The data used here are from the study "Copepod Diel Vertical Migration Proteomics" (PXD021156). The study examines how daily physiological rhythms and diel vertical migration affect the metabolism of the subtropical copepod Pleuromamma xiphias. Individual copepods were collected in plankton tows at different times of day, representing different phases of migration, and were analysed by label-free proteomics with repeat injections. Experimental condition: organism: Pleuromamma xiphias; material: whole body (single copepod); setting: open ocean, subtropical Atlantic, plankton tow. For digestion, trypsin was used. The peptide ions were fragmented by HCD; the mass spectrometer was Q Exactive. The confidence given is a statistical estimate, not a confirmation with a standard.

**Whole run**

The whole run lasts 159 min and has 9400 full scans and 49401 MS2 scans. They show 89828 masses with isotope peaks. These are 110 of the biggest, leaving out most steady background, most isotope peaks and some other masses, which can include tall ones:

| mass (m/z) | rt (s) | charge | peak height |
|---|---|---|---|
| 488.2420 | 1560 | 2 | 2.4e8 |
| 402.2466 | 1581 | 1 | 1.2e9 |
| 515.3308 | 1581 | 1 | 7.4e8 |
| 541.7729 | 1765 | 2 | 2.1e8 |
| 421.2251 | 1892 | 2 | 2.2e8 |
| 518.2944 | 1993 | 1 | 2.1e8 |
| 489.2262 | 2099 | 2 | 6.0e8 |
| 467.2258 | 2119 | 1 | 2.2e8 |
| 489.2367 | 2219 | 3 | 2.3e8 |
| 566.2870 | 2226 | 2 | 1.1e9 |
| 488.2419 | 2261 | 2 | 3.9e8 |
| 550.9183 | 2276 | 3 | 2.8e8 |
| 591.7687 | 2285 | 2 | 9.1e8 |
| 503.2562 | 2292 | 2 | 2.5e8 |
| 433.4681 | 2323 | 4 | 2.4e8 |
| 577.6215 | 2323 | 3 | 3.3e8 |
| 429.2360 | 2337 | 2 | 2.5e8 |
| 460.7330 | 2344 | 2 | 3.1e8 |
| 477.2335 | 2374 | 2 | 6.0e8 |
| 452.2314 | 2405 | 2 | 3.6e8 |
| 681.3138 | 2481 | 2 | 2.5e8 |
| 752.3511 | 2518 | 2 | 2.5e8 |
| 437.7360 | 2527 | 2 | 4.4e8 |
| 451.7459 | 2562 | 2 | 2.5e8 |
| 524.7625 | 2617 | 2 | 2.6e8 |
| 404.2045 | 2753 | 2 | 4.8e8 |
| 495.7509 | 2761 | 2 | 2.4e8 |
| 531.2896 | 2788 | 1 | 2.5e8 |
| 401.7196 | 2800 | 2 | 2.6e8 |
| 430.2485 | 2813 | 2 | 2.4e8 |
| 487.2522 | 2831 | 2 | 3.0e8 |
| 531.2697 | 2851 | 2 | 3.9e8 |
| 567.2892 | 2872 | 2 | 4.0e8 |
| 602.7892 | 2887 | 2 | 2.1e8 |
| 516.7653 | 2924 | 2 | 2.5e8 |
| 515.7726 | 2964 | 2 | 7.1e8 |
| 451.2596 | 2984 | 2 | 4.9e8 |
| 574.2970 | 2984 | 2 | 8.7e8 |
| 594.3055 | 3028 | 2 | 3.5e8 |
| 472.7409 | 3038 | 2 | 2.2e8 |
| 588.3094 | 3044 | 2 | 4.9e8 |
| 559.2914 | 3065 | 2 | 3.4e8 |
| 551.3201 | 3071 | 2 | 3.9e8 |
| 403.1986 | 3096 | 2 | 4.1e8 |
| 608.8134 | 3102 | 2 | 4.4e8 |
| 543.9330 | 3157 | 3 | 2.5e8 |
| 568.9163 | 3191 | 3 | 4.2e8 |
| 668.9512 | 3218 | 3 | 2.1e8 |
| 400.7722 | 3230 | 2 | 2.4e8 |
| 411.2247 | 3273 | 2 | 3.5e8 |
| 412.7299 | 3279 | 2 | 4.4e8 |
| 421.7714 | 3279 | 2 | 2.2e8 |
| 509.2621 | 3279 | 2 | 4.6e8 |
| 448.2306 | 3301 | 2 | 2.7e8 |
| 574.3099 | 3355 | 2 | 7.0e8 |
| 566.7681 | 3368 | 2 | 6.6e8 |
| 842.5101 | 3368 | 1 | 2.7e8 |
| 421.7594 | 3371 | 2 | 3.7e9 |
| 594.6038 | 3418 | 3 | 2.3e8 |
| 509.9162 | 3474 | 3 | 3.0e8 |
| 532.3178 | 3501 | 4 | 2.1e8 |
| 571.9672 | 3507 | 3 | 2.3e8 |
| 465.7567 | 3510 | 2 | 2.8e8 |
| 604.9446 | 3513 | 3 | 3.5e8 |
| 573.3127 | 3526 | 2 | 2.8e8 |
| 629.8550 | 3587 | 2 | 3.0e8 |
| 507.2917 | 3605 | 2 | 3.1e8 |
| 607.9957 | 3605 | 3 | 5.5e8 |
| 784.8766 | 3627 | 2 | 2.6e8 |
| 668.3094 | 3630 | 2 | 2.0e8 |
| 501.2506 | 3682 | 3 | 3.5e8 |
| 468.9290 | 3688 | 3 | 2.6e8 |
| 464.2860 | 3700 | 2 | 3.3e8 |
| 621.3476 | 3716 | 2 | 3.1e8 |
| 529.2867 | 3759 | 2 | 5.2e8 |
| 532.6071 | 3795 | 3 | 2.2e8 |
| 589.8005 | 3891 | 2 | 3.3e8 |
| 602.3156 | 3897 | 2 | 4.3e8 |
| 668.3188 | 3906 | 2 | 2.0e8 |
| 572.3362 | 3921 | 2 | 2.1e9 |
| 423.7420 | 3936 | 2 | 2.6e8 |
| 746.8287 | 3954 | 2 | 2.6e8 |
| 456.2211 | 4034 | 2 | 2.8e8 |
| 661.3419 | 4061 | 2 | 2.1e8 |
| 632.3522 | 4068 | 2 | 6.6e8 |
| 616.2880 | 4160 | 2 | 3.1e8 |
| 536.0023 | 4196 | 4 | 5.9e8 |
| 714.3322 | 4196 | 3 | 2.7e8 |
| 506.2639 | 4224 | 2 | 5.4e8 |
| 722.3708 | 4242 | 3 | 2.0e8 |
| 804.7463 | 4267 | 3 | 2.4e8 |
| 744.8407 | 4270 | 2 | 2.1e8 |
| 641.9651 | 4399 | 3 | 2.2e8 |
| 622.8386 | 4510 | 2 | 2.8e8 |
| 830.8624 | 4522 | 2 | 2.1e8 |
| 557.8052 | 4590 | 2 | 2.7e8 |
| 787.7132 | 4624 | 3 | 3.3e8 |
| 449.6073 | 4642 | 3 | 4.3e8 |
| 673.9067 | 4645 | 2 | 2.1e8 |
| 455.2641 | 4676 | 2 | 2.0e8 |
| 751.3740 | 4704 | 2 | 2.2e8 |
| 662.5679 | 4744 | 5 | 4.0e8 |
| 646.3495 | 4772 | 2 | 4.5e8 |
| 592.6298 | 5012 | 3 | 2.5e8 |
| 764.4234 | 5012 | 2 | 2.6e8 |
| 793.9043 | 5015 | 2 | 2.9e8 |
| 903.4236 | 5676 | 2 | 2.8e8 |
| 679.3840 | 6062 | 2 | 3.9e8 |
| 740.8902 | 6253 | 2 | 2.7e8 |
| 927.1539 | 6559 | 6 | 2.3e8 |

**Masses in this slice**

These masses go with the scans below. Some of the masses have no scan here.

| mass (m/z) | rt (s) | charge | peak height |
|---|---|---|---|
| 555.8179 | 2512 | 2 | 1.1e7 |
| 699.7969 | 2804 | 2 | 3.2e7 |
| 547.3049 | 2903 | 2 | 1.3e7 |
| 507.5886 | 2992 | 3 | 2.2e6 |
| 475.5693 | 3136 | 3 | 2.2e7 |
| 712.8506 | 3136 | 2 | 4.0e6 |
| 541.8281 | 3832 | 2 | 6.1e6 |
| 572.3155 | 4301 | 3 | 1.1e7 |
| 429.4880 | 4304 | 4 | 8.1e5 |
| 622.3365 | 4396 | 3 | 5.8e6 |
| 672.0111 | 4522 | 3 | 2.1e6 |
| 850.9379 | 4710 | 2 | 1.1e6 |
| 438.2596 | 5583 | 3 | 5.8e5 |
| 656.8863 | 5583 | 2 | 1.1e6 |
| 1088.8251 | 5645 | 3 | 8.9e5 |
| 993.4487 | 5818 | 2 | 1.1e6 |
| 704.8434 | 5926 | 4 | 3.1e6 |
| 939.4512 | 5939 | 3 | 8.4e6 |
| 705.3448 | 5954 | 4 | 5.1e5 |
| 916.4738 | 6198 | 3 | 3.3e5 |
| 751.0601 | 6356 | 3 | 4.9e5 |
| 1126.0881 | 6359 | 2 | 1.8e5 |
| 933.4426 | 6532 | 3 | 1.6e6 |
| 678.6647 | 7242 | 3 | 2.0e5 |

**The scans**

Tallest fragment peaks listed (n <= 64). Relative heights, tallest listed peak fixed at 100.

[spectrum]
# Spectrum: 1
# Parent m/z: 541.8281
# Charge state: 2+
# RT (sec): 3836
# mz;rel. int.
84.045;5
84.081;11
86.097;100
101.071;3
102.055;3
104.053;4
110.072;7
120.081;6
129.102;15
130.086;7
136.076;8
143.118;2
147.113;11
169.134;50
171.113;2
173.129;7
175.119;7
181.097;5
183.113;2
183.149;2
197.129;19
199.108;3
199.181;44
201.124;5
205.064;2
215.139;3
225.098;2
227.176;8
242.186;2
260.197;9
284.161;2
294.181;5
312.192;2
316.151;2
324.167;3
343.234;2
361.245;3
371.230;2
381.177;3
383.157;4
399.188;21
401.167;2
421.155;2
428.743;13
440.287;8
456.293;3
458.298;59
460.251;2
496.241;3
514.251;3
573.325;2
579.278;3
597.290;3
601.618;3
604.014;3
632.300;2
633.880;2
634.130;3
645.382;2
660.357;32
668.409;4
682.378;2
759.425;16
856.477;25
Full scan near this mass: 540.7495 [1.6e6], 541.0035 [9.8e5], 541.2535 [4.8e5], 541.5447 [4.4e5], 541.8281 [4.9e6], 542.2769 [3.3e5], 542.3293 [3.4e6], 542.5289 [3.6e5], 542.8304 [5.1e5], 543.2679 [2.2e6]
ID: IIPVSDPTLK (99%)
Annotated peaks:
147.113 y1
260.197 y2
361.245 y3
458.298 y4
573.325 y5
660.357 y6
759.425 y7
856.477 y8
428.743 y8++
227.176 b2
129.102 y1-H2O
130.086 y1-NH3
242.186 y2-H2O
343.234 y3-H2O
440.287 y4-H2O
199.181 a2
169.134 int PV-CO
171.113 int PT-CO
181.097 int PT-H2O
197.129 int PV
199.108 int PT
215.139 int TL
284.161 int PVS
294.181 int PTL-H2O
312.192 int PTL
399.188 int PVSD
401.167 int SDPT
496.241 int PVSDP
597.290 int PVSDPT
84.081 K-NH3 immonium
86.097 L/I immonium

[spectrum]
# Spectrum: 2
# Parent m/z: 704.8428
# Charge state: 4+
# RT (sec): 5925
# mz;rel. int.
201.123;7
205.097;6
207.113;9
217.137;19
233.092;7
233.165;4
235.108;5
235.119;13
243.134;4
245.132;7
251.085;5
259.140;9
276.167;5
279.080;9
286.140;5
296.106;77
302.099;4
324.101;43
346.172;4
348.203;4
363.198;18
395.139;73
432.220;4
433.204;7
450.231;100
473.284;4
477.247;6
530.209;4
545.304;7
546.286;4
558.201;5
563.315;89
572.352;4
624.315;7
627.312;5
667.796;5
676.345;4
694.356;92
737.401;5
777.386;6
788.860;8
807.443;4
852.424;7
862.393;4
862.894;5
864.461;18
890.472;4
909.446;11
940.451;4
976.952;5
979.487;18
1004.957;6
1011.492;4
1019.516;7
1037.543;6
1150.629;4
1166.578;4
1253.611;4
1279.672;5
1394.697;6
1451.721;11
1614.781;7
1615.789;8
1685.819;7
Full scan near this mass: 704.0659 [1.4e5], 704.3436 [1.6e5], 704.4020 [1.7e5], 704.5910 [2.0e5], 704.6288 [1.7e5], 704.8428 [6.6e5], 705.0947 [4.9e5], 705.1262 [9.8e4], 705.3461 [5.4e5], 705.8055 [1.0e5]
ID: C(cam)YAYGDELKPHIEFLDGIMLSSTR with an M+1 precursor (99%)
Annotated peaks:
276.167 y2
363.198 y3
450.231 y4
563.315 y5
694.356 y6
807.443 y7
864.461 y8
979.487 y9
324.101 b2
395.139 b3
558.201 b4
667.796 b11++
788.860 b13++
862.393 b14++
1004.957 b17++
259.140 y2-NH3
346.172 y3-NH3
432.220 y4-H2O
433.204 y4-NH3
545.304 y5-H2O
546.286 y5-NH3
676.345 y6-H2O
296.106 a2
530.209 a4
201.123 int LS
207.113 int YA-CO
217.137 int IM-CO
235.108 int YA
235.119 int PH
243.134 int EL
245.132 int IM
286.140 int LDG
302.099 int GDE
348.203 int PHI
477.247 int PHIE
624.315 int PHIEF
737.401 int PHIEFL
862.894 b14++ M+1

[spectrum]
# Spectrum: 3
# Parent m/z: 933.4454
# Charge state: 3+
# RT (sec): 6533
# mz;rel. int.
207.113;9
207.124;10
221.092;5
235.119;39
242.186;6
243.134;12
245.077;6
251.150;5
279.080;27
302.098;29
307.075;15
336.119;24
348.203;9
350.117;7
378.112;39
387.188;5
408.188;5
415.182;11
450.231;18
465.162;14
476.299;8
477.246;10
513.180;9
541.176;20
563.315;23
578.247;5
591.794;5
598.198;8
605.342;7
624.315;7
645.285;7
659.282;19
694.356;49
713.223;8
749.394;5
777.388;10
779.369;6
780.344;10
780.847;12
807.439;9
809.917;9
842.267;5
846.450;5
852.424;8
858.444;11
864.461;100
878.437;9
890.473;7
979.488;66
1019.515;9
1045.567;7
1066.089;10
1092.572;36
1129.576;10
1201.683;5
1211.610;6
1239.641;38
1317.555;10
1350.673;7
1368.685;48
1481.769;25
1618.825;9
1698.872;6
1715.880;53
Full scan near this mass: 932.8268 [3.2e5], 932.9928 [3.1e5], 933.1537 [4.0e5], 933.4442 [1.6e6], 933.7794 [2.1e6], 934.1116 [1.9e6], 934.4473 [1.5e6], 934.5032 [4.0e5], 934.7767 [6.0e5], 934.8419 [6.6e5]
ID: C(pyrocam)YAYGDELKPHIEFLDGIMLSSTR (75%)
Annotated peaks:
450.231 y4
563.315 y5
694.356 y6
807.439 y7
864.461 y8
979.488 y9
1092.572 y10
1239.641 y11
1368.685 y12
1481.769 y13
1618.825 y14
809.917 y14++
1715.880 y15
858.444 y15++
1129.576 y20++
307.075 b2
378.112 b3
541.176 b4
598.198 b5
713.223 b6
842.267 b7
1317.555 b11
659.282 b11++
780.344 b13++
846.450 y8-H2O
1350.673 y12-H2O
279.080 a2
350.117 a3
513.180 a4
207.124 int PH-CO
221.092 int YG
235.119 int PH
242.186 int LK
243.134 int EL
245.077 int DE
251.150 int HI
302.098 int GDE
336.119 int YGD
348.203 int PHI
415.182 int GDEL
465.162 int YGDE
476.299 int LKPH
477.246 int PHIE
624.315 int PHIEF
780.847 b13++ M+1

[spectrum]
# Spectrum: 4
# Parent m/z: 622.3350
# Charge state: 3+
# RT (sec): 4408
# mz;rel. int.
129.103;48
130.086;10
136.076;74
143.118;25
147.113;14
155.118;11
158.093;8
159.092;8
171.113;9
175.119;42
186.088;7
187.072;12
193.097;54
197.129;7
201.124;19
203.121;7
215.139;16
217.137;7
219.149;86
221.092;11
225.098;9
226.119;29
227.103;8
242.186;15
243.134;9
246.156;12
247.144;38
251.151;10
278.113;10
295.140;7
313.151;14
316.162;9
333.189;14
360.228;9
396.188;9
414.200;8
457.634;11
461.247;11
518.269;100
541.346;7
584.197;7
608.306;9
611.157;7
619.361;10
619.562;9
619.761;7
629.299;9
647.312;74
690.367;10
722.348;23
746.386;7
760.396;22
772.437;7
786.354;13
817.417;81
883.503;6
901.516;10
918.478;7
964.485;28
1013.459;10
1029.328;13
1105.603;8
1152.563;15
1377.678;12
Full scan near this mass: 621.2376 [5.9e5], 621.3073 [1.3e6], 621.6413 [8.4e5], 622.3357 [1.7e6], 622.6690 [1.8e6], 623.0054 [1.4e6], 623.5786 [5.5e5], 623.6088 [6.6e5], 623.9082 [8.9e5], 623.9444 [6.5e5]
ID: FVIKPQSTFAIEGNSAR (99%)
Annotated peaks:
175.119 y1
246.156 y2
333.189 y3
746.386 y7
817.417 y8
964.485 y9
1152.563 y11
1377.678 y13
247.144 b2
360.228 b3
901.516 b8
158.093 y1-NH3
316.162 y3-NH3
883.503 b8-H2O
219.149 a2
295.140 int PQS-H2O
313.151 int PQS
414.200 int PQST

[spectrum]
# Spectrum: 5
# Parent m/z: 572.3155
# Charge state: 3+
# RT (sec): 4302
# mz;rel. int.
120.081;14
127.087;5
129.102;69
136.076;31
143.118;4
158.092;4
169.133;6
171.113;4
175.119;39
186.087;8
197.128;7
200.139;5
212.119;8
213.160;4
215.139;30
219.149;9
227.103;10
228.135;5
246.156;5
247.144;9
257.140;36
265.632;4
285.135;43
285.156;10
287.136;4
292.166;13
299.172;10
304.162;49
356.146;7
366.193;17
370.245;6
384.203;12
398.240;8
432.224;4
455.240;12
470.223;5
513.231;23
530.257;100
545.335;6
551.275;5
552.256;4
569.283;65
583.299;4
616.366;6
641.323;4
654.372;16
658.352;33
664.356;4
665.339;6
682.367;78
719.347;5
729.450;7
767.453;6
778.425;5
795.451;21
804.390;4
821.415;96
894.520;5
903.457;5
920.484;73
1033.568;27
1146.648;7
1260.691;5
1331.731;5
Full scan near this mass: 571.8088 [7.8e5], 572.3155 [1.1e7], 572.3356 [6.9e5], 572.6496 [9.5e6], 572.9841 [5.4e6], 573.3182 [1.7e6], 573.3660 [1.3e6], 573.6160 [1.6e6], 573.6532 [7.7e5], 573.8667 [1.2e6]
ID: HFVANLLVYKPEER (99%)
Annotated peaks:
175.119 y1
304.162 y2
530.257 y4
265.632 y4++
658.352 y5
821.415 y6
920.484 y7
1033.568 y8
1146.648 y9
1260.691 y10
1331.731 y11
285.135 b2
384.203 b3
455.240 b4
569.283 b5
682.367 b6
795.451 b7
894.520 b8
158.092 y1-NH3
287.136 y2-NH3
513.231 y4-NH3
641.323 y5-NH3
804.390 y6-NH3
903.457 y7-NH3
366.193 b3-H2O
551.275 b5-H2O
552.256 b5-NH3
664.356 b6-H2O
665.339 b6-NH3
778.425 b7-NH3
257.140 a2
654.372 a6
767.453 a7
143.118 int VA-CO
171.113 int VA
186.087 int AN
200.139 int NL-CO
213.160 int LV
219.149 int FV-CO
227.103 int PE
228.135 int NL
247.144 int FV
285.156 int VAN
292.166 int YK
299.172 int ANL
356.146 int PEE
398.240 int VANL
432.224 int FVAN
120.081 F immonium
136.076 Y immonium

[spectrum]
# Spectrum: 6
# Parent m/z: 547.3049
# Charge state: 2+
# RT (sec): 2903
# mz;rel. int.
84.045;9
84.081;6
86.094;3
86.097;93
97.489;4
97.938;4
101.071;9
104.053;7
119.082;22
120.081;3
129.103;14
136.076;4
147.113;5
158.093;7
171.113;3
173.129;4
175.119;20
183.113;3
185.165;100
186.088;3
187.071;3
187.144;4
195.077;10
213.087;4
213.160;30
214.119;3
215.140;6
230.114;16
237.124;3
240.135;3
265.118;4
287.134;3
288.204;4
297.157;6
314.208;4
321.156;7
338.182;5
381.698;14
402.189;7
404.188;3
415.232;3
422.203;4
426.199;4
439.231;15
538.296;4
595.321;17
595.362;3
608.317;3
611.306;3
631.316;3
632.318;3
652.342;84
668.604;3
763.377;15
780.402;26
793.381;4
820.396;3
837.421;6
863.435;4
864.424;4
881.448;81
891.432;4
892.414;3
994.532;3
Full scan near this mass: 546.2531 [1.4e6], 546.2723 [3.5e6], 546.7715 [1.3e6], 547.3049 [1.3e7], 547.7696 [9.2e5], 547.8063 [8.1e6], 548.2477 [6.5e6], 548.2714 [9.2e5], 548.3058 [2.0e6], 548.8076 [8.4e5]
ID: VITQGGVTYR (99%)
Annotated peaks:
175.119 y1
338.182 y2
439.231 y3
538.296 y4
595.321 y5
652.342 y6
780.402 y7
881.448 y8
994.532 y9
213.160 b2
314.208 b3
158.093 y1-NH3
321.156 y2-NH3
422.203 y3-NH3
763.377 y7-NH3
381.698 y7-H2O++
863.435 y8-H2O
864.424 y8-NH3
185.165 a2
186.088 int QG
187.144 int IT-CO
214.119 int GGV
215.140 int IT
230.114 int TQ
237.124 int TY-CO
265.118 int TY
287.134 int TQG
84.045 Q-NH3 immonium
86.097 L/I immonium
101.071 Q immonium
136.076 Y immonium

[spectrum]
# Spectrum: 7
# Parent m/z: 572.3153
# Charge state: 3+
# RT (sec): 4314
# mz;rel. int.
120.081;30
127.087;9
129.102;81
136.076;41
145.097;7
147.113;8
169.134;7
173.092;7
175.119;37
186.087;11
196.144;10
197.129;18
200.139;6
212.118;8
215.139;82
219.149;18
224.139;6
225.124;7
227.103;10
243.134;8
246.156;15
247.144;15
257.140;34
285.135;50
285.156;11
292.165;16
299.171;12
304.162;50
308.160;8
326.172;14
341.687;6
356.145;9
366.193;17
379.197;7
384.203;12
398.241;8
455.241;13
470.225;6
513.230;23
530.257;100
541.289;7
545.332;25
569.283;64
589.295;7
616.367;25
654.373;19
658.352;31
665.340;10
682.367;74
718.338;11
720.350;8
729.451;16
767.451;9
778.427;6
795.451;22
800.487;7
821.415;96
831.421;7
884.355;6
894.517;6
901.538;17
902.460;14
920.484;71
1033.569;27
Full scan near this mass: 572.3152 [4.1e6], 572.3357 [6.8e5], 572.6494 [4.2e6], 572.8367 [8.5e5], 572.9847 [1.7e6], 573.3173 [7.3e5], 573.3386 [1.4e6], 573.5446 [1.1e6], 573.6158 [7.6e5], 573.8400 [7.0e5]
The same precursor as scan 5 and at about the same time. The peaks in common include scan 5's b8, y1, y2, y4, y5, y6, y7 and y8.
ID: HFVANLLVYKPEER (99%)
Annotated peaks:
175.119 y1
304.162 y2
530.257 y4
658.352 y5
821.415 y6
920.484 y7
1033.569 y8
285.135 b2
384.203 b3
455.241 b4
569.283 b5
682.367 b6
341.687 b6++
795.451 b7
894.517 b8
513.230 y4-NH3
366.193 b3-H2O
665.340 b6-NH3
778.427 b7-NH3
257.140 a2
541.289 a5
654.373 a6
767.451 a7
186.087 int AN
219.149 int FV-CO
227.103 int PE
247.144 int FV
285.156 int VAN
292.165 int YK
299.171 int ANL
356.145 int PEE
398.241 int VANL
120.081 F immonium
136.076 Y immonium

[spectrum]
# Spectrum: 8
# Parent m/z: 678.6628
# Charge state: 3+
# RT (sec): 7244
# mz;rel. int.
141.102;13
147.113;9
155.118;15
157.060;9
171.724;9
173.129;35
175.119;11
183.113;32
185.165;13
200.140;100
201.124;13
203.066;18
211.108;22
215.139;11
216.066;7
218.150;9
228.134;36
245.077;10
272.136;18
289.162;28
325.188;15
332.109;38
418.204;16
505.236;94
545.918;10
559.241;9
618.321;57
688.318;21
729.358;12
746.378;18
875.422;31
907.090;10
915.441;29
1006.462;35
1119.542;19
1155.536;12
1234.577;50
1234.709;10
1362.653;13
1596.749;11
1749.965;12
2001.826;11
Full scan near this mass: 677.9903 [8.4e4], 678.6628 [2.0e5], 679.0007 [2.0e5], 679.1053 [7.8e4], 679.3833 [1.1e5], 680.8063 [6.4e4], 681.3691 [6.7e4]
ID: no peptide assigned

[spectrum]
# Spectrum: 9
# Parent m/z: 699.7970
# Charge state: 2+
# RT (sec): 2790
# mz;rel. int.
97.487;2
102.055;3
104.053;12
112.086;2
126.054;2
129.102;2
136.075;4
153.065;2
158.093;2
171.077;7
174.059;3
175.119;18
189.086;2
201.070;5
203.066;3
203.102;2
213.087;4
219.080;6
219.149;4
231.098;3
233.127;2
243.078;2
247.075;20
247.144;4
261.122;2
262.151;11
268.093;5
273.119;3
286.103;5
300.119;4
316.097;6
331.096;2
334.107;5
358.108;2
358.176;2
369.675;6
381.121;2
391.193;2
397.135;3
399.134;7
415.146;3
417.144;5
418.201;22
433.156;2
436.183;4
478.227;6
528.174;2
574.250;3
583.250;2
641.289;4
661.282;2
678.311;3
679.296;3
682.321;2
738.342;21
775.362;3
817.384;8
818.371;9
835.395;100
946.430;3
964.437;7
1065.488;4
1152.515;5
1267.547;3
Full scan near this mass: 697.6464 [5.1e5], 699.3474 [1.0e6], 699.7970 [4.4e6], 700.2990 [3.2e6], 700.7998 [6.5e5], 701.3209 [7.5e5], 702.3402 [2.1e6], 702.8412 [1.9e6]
ID: MDSTEPPYSESR (99%)
Annotated peaks:
175.119 y1
262.151 y2
391.193 y3
478.227 y4
641.289 y5
738.342 y6
369.675 y6++
835.395 y7
418.201 y7++
964.437 y8
1065.488 y9
1152.515 y10
1267.547 y11
247.075 b2
334.107 b3
158.093 y1-NH3
817.384 y7-H2O
818.371 y7-NH3
946.430 y8-H2O
316.097 b3-H2O
417.144 b4-H2O
219.080 a2
171.077 int ST-H2O
189.086 int ST
203.066 int DS
203.102 int TE-CO
213.087 int TE-H2O
231.098 int TE
233.127 int PY-CO
261.122 int PY
358.176 int PPY
433.156 int DSTE
574.250 int PPYSE
661.282 int PPYSES
102.055 E immonium
104.053 M immonium
112.086 R-NH3 immonium
136.075 Y immonium

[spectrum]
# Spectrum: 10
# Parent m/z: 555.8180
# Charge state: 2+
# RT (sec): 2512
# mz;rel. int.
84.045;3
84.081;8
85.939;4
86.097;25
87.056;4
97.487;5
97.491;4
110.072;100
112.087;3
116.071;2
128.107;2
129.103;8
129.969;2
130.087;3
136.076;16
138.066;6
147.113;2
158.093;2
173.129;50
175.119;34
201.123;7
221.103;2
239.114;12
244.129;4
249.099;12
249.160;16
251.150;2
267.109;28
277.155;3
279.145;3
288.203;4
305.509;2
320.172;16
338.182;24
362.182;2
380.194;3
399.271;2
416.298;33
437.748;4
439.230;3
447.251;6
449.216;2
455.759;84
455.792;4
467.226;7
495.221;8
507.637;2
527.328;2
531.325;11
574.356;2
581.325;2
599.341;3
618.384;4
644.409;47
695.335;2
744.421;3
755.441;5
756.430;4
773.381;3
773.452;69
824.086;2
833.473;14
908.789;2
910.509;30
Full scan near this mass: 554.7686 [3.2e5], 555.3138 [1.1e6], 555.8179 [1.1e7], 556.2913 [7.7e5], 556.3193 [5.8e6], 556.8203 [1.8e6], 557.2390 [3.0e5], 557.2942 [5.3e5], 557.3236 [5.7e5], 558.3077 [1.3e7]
ID: SIHEIDKIR (99%)
Annotated peaks:
175.119 y1
288.203 y2
416.298 y3
531.325 y4
644.409 y5
773.452 y6
910.509 y7
455.759 y7++
201.123 b2
338.182 b3
467.226 b4
695.335 b6
158.093 y1-NH3
399.271 y3-NH3
755.441 y6-H2O
756.430 y6-NH3
320.172 b3-H2O
449.216 b4-H2O
173.129 a2
439.230 a4
239.114 int HE-CO
244.129 int DK
249.099 int HE-H2O
251.150 int IH
267.109 int HE
362.182 int IHE-H2O
380.194 int IHE
495.221 int HEID
84.045 E-H2O immonium
84.081 K-NH3 immonium
86.097 L/I immonium
110.072 H immonium
112.087 R-NH3 immonium

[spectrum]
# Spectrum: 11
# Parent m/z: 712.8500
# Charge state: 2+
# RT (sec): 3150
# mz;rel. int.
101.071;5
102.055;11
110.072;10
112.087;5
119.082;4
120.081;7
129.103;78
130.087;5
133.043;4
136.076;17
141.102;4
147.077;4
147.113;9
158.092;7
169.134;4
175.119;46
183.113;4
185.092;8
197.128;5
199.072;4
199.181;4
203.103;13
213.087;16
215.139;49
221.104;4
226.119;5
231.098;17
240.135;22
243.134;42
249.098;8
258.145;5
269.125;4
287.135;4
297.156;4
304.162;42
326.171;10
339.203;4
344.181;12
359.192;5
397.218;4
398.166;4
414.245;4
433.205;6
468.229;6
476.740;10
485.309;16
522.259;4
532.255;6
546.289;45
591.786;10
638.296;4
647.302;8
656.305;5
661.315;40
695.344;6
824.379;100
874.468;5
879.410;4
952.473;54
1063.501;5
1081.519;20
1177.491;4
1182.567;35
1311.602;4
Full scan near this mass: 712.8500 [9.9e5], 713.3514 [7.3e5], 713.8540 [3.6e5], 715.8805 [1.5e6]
ID: LETEKYDLEER (99%)
Annotated peaks:
175.119 y1
304.162 y2
433.205 y3
546.289 y4
661.315 y5
824.379 y6
952.473 y7
476.740 y7++
1081.519 y8
1182.567 y9
591.786 y9++
1311.602 y10
656.305 y10++
243.134 b2
344.181 b3
879.410 b7
158.092 y1-NH3
287.135 y2-NH3
468.229 y7-NH3++
1063.501 y8-H2O
532.255 y8-H2O++
647.302 y10-H2O++
326.171 b3-H2O
215.139 a2
203.103 int ET-CO
213.087 int ET-H2O
231.098 int ET
240.135 int EK-H2O
258.145 int EK
359.192 int TEK
522.259 int TEKY
102.055 E immonium
112.087 R-NH3 immonium
136.076 Y immonium

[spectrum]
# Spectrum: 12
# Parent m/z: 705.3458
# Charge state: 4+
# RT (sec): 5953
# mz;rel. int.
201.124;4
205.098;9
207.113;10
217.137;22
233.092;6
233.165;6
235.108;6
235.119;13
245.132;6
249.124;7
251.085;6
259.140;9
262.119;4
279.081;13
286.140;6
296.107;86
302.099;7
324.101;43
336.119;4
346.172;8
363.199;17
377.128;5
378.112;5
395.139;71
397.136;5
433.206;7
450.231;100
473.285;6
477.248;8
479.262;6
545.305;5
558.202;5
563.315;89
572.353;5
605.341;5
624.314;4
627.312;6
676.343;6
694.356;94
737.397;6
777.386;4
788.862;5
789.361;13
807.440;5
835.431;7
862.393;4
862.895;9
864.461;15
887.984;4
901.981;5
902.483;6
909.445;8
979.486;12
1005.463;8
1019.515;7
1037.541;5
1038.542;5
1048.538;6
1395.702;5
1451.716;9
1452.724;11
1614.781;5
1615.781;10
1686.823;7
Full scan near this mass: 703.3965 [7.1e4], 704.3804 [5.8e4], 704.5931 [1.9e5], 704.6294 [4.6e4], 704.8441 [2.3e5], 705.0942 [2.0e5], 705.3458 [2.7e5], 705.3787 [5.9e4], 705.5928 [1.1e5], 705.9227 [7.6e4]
ID: C(cam)YAYGDELKPHIEFLDGIMLSSTR with an M+3 precursor (99%)
Annotated peaks:
363.199 y3
450.231 y4
563.315 y5
694.356 y6
807.440 y7
864.461 y8
979.486 y9
324.101 b2
395.139 b3
558.202 b4
788.862 b13++
862.393 b14++
259.140 y2-NH3
346.172 y3-NH3
433.206 y4-NH3
545.305 y5-H2O
676.343 y6-H2O
377.128 b3-H2O
296.107 a2
201.124 int LS
207.113 int YA-CO
217.137 int IM-CO
235.108 int YA
235.119 int PH
245.132 int IM
286.140 int LDG
302.099 int GDE
336.119 int YGD
477.248 int PHIE
624.314 int PHIEF
737.397 int PHIEFL
789.361 b13++ M+1
862.895 b14++ M+1

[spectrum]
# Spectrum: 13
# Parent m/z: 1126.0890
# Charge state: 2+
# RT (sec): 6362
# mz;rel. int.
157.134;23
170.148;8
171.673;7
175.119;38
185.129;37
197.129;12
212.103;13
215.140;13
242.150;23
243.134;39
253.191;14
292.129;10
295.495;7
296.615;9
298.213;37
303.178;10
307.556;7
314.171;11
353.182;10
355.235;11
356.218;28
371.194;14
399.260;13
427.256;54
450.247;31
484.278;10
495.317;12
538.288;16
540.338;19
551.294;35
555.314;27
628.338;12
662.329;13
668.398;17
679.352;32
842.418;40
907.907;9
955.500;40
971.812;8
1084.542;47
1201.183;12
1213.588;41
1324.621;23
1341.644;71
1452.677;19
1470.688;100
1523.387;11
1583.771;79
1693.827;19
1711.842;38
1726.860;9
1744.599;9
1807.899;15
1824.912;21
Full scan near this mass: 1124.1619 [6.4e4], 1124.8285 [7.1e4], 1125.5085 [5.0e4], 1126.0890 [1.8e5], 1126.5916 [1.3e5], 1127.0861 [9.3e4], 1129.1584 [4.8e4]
ID: ALLELQLEQEELYQTFQR (99%)
Annotated peaks:
175.119 y1
303.178 y2
450.247 y3
551.294 y4
679.352 y5
842.418 y6
955.500 y7
1084.542 y8
1213.588 y9
1341.644 y10
1470.688 y11
1583.771 y12
1711.842 y13
1824.912 y14
185.129 b2
298.213 b3
427.256 b4
540.338 b5
668.398 b6
662.329 y5-NH3
1324.621 y10-NH3
1452.677 y11-H2O
1693.827 y13-H2O
1807.899 y14-NH3
157.134 a2
399.260 a4
215.140 int LE-CO
242.150 int LQ
243.134 int LE
292.129 int YQ
353.182 int ELQ-H2O
355.235 int LQL
356.218 int LLE
371.194 int ELQ
484.278 int LELQ

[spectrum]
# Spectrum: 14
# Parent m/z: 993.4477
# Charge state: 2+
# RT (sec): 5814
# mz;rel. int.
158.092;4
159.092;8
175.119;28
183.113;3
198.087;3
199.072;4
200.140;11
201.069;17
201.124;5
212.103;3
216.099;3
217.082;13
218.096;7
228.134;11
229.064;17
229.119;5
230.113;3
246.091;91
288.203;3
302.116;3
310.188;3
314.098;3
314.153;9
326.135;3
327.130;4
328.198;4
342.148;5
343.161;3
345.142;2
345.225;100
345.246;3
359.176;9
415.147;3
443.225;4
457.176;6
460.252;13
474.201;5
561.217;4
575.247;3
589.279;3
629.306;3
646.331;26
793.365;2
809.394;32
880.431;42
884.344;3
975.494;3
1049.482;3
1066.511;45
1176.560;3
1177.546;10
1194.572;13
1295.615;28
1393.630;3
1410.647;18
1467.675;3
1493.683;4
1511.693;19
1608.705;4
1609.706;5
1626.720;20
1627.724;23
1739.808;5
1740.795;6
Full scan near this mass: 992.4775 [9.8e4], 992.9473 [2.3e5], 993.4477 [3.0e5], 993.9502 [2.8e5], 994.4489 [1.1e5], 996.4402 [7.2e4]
ID: MNIDTDTQWAYWDGLR with an M+1 precursor (99%)
Annotated peaks:
175.119 y1
288.203 y2
345.225 y3
460.252 y4
646.331 y5
809.394 y6
880.431 y7
1066.511 y8
1194.572 y9
1295.615 y10
1410.647 y11
1511.693 y12
1626.720 y13
1739.808 y14
246.091 b2
359.176 b3
474.201 b4
575.247 b5
158.092 y1-NH3
328.198 y3-NH3
443.225 y4-NH3
629.306 y5-NH3
1049.482 y8-NH3
1176.560 y9-H2O
1177.546 y9-NH3
589.279 y9-NH3++
1393.630 y11-NH3
1493.683 y12-H2O
1608.705 y13-H2O
1609.706 y13-NH3
229.064 b2-NH3
342.148 b3-NH3
457.176 b4-NH3
218.096 a2
199.072 int DT-H2O
200.140 int NI-CO
201.124 int ID-CO
212.103 int TQ-H2O
217.082 int DT
228.134 int NI
229.119 int ID
230.113 int TQ
302.116 int WD
327.130 int DTQ-H2O
343.161 int NID
345.142 int DTQ
159.092 W immonium
1627.724 y13 M+1

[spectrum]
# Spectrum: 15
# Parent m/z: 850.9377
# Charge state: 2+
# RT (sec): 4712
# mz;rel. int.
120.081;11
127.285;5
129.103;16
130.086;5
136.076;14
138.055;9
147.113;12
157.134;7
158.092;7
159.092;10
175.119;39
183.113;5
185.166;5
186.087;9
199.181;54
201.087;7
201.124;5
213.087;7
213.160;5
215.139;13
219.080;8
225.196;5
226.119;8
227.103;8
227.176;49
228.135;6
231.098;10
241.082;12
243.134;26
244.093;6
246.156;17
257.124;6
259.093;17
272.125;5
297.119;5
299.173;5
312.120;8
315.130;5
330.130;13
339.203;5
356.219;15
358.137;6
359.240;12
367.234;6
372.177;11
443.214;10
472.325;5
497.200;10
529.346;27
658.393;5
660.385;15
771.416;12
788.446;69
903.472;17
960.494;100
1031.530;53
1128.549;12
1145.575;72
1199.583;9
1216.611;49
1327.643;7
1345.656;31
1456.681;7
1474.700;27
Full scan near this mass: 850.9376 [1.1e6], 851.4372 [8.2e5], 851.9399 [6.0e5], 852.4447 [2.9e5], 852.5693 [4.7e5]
ID: ILEEANAGDQMGILAR (99%)
Annotated peaks:
175.119 y1
246.156 y2
359.240 y3
472.325 y4
529.346 y5
660.385 y6
788.446 y7
903.472 y8
960.494 y9
1031.530 y10
1145.575 y11
1216.611 y12
1345.656 y13
1474.700 y14
227.176 b2
356.219 b3
158.092 y1-NH3
771.416 y7-NH3
1128.549 y11-NH3
1199.583 y12-NH3
1327.643 y13-H2O
1456.681 y14-H2O
199.181 a2
186.087 int AN
201.087 int EA
215.139 int LE-CO
231.098 int EE-CO
241.082 int EE-H2O
243.134 int LE
244.093 int DQ
257.124 int ANA
259.093 int EE
297.119 int EAN-H2O
312.120 int EEA-H2O
315.130 int EAN
330.130 int EEA
358.137 int NAGD
372.177 int LEE
443.214 int LEEA

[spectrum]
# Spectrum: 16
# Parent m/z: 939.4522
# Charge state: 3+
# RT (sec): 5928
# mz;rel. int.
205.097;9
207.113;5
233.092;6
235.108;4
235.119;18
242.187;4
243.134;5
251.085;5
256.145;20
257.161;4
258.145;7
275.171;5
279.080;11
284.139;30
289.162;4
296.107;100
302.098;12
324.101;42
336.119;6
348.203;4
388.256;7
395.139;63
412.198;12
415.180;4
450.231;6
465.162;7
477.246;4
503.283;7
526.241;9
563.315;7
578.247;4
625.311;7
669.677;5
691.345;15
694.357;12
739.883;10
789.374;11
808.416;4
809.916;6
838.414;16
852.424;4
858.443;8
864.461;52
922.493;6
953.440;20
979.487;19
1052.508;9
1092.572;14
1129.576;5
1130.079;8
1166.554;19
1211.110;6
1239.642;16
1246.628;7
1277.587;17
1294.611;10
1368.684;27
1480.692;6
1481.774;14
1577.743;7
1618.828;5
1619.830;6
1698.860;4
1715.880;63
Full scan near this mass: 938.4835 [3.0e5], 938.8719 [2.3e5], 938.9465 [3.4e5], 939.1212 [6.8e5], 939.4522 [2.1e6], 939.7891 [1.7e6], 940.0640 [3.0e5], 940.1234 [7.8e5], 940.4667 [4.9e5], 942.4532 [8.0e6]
ID: C(cam)YAYGDELKPHIEFLDGIMLSSTR with an M+1 precursor (99%)
Annotated peaks:
450.231 y4
563.315 y5
694.357 y6
864.461 y8
979.487 y9
1092.572 y10
1239.642 y11
1368.684 y12
1481.774 y13
1618.828 y14
809.916 y14++
1715.880 y15
858.443 y15++
922.493 y16++
1129.576 y20++
1211.110 y21++
1246.628 y22++
324.101 b2
395.139 b3
1698.860 y15-NH3
296.107 a2
207.113 int YA-CO
235.108 int YA
235.119 int PH
242.187 int LK
243.134 int EL
302.098 int GDE
336.119 int YGD
348.203 int PHI
415.180 int GDEL
465.162 int YGDE
477.246 int PHIE
503.283 int IEFL
1130.079 y20++ M+1
1619.830 y14 M+1

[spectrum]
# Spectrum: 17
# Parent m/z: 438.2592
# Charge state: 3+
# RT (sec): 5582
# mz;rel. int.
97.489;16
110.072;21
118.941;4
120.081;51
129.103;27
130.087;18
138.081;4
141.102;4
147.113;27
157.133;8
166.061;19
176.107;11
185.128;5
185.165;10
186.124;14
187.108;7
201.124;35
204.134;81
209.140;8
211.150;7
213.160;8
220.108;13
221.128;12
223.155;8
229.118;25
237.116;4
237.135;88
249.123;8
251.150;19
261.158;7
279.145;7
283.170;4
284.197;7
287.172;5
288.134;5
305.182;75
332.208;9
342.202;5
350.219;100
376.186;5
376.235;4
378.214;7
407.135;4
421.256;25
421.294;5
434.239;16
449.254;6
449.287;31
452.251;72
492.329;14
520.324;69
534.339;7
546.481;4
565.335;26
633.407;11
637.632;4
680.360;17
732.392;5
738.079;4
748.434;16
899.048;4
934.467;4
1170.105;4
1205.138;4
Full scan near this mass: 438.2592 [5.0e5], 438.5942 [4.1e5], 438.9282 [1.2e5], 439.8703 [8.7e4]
ID: VHLIGIDLFTGK (99%)
Annotated peaks:
147.113 y1
204.134 y2
305.182 y3
452.251 y4
565.335 y5
283.170 y5++
680.360 y6
237.135 b2
350.219 b3
520.324 b5
633.407 b6
748.434 b7
129.103 y1-H2O
130.087 y1-NH3
186.124 y2-H2O
187.108 y2-NH3
287.172 y3-H2O
434.239 y4-H2O
332.208 b3-H2O
209.140 a2
492.329 a5
201.124 int ID-CO
221.128 int FT-CO
223.155 int HL-CO
229.118 int ID
249.123 int FT
251.150 int HL
261.158 int LF
284.197 int LIG
342.202 int IDL
376.186 int DLF
421.256 int HLIG
110.072 H immonium
120.081 F immonium

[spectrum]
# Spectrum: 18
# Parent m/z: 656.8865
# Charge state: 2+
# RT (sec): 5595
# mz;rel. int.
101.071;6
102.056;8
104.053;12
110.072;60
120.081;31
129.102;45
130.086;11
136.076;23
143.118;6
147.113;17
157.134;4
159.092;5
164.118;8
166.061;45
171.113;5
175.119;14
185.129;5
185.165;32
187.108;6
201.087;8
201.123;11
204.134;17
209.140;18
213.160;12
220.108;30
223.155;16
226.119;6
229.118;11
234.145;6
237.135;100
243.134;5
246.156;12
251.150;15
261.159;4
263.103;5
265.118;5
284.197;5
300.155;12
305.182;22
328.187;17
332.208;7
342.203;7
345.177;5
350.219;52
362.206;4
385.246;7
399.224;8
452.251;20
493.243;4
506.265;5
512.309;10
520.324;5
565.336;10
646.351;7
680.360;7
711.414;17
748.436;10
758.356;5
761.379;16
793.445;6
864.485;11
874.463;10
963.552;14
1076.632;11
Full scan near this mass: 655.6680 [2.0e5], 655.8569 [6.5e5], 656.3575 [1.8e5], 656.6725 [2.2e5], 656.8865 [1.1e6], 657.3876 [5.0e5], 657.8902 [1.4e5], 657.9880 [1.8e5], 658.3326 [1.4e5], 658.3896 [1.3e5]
The same neutral mass as scan 17, at another charge and at about the same time. Shared peaks include that scan's b5, b7, y1, y2, y3, y4, y5 and y6.
ID: VHLIGIDLFTGK (99%)
Annotated peaks:
147.113 y1
204.134 y2
305.182 y3
452.251 y4
565.336 y5
680.360 y6
793.445 y7
963.552 y9
1076.632 y10
237.135 b2
350.219 b3
520.324 b5
748.436 b7
129.102 y1-H2O
130.086 y1-NH3
187.108 y2-NH3
332.208 b3-H2O
209.140 a2
143.118 int IG-CO
171.113 int IG
201.123 int ID-CO
223.155 int HL-CO
229.118 int ID
251.150 int HL
261.159 int LF
284.197 int LIG
342.203 int IDL
362.206 int LFT
399.224 int IGID
110.072 H immonium
120.081 F immonium

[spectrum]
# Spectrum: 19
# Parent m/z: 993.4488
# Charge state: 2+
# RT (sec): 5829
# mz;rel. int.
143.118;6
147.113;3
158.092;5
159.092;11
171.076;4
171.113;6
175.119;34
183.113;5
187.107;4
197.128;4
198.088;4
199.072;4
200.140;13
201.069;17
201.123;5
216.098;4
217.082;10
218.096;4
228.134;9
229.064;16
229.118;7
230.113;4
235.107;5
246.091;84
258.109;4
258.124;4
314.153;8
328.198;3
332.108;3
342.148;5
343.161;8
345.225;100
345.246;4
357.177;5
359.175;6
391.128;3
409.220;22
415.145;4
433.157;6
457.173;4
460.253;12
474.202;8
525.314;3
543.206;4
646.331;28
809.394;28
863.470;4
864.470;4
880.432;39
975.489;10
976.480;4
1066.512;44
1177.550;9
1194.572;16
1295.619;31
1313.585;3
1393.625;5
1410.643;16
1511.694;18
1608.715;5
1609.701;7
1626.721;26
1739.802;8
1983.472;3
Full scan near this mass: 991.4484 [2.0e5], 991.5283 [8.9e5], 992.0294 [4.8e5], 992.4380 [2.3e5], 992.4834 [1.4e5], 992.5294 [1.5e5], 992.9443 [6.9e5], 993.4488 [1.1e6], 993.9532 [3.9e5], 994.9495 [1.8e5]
ID: MNIDTDTQWAYWDGLR with an M+1 precursor (99%)
Annotated peaks:
175.119 y1
345.225 y3
460.253 y4
646.331 y5
809.394 y6
880.432 y7
1066.512 y8
1194.572 y9
1295.619 y10
1410.643 y11
1511.694 y12
1626.721 y13
1739.802 y14
246.091 b2
359.175 b3
474.202 b4
158.092 y1-NH3
328.198 y3-NH3
1177.550 y9-NH3
1393.625 y11-NH3
1608.715 y13-H2O
1609.701 y13-NH3
229.064 b2-NH3
342.148 b3-NH3
457.173 b4-NH3
218.096 a2
143.118 int GL-CO
171.113 int GL
199.072 int DT-H2O
200.140 int NI-CO
201.123 int ID-CO
217.082 int DT
228.134 int NI
229.118 int ID
230.113 int TQ
235.107 int AY
258.124 int WA
332.108 int DTD
343.161 int NID
433.157 int DTDT
159.092 W immonium

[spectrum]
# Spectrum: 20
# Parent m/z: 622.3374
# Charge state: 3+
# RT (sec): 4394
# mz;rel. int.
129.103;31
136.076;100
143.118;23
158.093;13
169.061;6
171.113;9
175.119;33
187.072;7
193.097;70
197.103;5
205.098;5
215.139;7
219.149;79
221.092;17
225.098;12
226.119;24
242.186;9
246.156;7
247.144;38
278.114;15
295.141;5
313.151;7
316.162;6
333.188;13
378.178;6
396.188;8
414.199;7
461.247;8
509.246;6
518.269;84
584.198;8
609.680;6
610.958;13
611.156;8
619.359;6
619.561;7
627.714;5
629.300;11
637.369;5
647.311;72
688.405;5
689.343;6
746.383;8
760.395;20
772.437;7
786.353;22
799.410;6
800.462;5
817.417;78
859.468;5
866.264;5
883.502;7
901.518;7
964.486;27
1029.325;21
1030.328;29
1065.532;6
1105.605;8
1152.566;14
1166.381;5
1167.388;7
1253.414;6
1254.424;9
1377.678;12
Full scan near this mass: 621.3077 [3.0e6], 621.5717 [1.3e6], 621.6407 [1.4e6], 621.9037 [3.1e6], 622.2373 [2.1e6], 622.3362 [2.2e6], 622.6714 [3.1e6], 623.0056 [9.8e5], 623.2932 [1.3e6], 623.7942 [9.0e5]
Same precursor as scan 4 and at about the same time. The peaks in common include scan 4's y1, y2, y3, y7, y8, y9, y11 and y13.
ID: FVIKPQSTFAIEGNSAR (99%)
Annotated peaks:
175.119 y1
246.156 y2
333.188 y3
746.383 y7
817.417 y8
964.486 y9
1065.532 y10
1152.566 y11
1377.678 y13
689.343 y13++
859.468 y16++
247.144 b2
800.462 b7
901.518 b8
158.093 y1-NH3
316.162 y3-NH3
799.410 y8-H2O
883.502 b8-H2O
219.149 a2
295.141 int PQS-H2O
313.151 int PQS
414.199 int PQST

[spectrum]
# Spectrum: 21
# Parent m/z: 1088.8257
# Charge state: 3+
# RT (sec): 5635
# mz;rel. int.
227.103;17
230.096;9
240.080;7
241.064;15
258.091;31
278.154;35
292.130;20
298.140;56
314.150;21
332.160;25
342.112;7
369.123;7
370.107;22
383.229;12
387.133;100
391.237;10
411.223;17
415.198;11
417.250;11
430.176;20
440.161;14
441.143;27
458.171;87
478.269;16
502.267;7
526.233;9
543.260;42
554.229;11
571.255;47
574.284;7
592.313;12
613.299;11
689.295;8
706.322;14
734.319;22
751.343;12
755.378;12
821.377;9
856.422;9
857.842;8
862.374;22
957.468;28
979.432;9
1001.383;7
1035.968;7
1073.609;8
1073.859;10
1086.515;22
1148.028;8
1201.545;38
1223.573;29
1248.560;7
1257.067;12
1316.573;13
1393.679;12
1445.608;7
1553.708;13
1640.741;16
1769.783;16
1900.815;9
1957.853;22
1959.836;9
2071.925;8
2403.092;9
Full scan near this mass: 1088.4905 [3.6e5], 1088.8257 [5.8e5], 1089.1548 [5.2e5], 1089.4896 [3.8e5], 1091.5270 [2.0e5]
ID: C(cam)PEALFQPSFLGM(ox)ESC(cam)GIHETTYNSIMK with an M+1 precursor (85%)
Annotated peaks:
278.154 y2
391.237 y3
478.269 y4
592.313 y5
755.378 y6
856.422 y7
957.468 y8
1086.515 y9
1223.573 y10
1393.679 y12
1553.708 y13
1640.741 y14
1769.783 y15
258.091 b2
387.133 b3
458.171 b4
571.255 b5
240.080 b2-H2O
369.123 b3-H2O
440.161 b4-H2O
230.096 a2
430.176 a4
543.260 a5
227.103 int PE
298.140 int PEA
314.150 int PSF-H2O
332.160 int PSF
411.223 int PEAL
502.267 int PSFLG

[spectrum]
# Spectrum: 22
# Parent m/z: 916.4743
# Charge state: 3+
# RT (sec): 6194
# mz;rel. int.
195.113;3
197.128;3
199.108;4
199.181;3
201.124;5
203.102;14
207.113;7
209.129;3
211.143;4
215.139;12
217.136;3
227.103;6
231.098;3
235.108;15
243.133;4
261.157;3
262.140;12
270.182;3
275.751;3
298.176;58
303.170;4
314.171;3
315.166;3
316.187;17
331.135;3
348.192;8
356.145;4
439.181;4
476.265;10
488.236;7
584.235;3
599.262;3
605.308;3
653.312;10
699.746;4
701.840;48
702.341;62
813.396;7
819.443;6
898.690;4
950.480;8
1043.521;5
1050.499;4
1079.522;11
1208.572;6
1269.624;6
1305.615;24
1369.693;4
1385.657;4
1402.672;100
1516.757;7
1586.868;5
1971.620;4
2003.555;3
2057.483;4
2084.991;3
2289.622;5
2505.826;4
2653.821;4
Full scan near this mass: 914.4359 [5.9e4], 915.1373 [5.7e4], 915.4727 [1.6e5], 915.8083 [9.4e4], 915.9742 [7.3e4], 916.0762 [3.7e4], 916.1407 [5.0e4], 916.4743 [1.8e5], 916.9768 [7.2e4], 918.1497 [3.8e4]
ID: no confident match

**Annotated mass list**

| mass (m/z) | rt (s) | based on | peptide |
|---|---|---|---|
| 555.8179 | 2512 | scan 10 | SIHEIDKIR |
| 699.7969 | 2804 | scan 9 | MDSTEPPYSESR |
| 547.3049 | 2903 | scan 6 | VITQGGVTYR |
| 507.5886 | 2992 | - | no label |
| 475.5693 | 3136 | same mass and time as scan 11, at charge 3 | LETEKYDLEER |
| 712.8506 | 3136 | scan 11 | LETEKYDLEER |
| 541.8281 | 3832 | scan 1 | IIPVSDPTLK |
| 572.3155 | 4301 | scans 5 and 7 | HFVANLLVYKPEER |
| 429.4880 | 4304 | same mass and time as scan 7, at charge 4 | HFVANLLVYKPEER |
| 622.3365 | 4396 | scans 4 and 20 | FVIKPQSTFAIEGNSAR |
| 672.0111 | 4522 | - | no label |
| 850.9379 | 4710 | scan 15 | ILEEANAGDQMGILAR |
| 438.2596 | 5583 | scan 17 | VHLIGIDLFTGK |
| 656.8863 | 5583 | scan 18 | VHLIGIDLFTGK |
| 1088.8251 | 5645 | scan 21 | C(cam)PEALFQPSFLGM(ox)ESC(cam)GIHETTYNSIMK with an M+1 precursor |
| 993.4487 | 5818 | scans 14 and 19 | MNIDTDTQWAYWDGLR with an M+1 precursor |
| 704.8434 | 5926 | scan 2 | C(cam)YAYGDELKPHIEFLDGIMLSSTR with an M+1 precursor |
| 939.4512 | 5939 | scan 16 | C(cam)YAYGDELKPHIEFLDGIMLSSTR with an M+1 precursor |
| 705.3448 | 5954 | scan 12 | C(cam)YAYGDELKPHIEFLDGIMLSSTR with an M+3 precursor |
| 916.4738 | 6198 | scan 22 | no label |
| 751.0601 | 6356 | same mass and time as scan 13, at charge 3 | ALLELQLEQEELYQTFQR |
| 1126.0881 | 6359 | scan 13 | ALLELQLEQEELYQTFQR |
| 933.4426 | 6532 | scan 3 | C(pyrocam)YAYGDELKPHIEFLDGIMLSSTR (uncertain) |
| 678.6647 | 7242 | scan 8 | no label |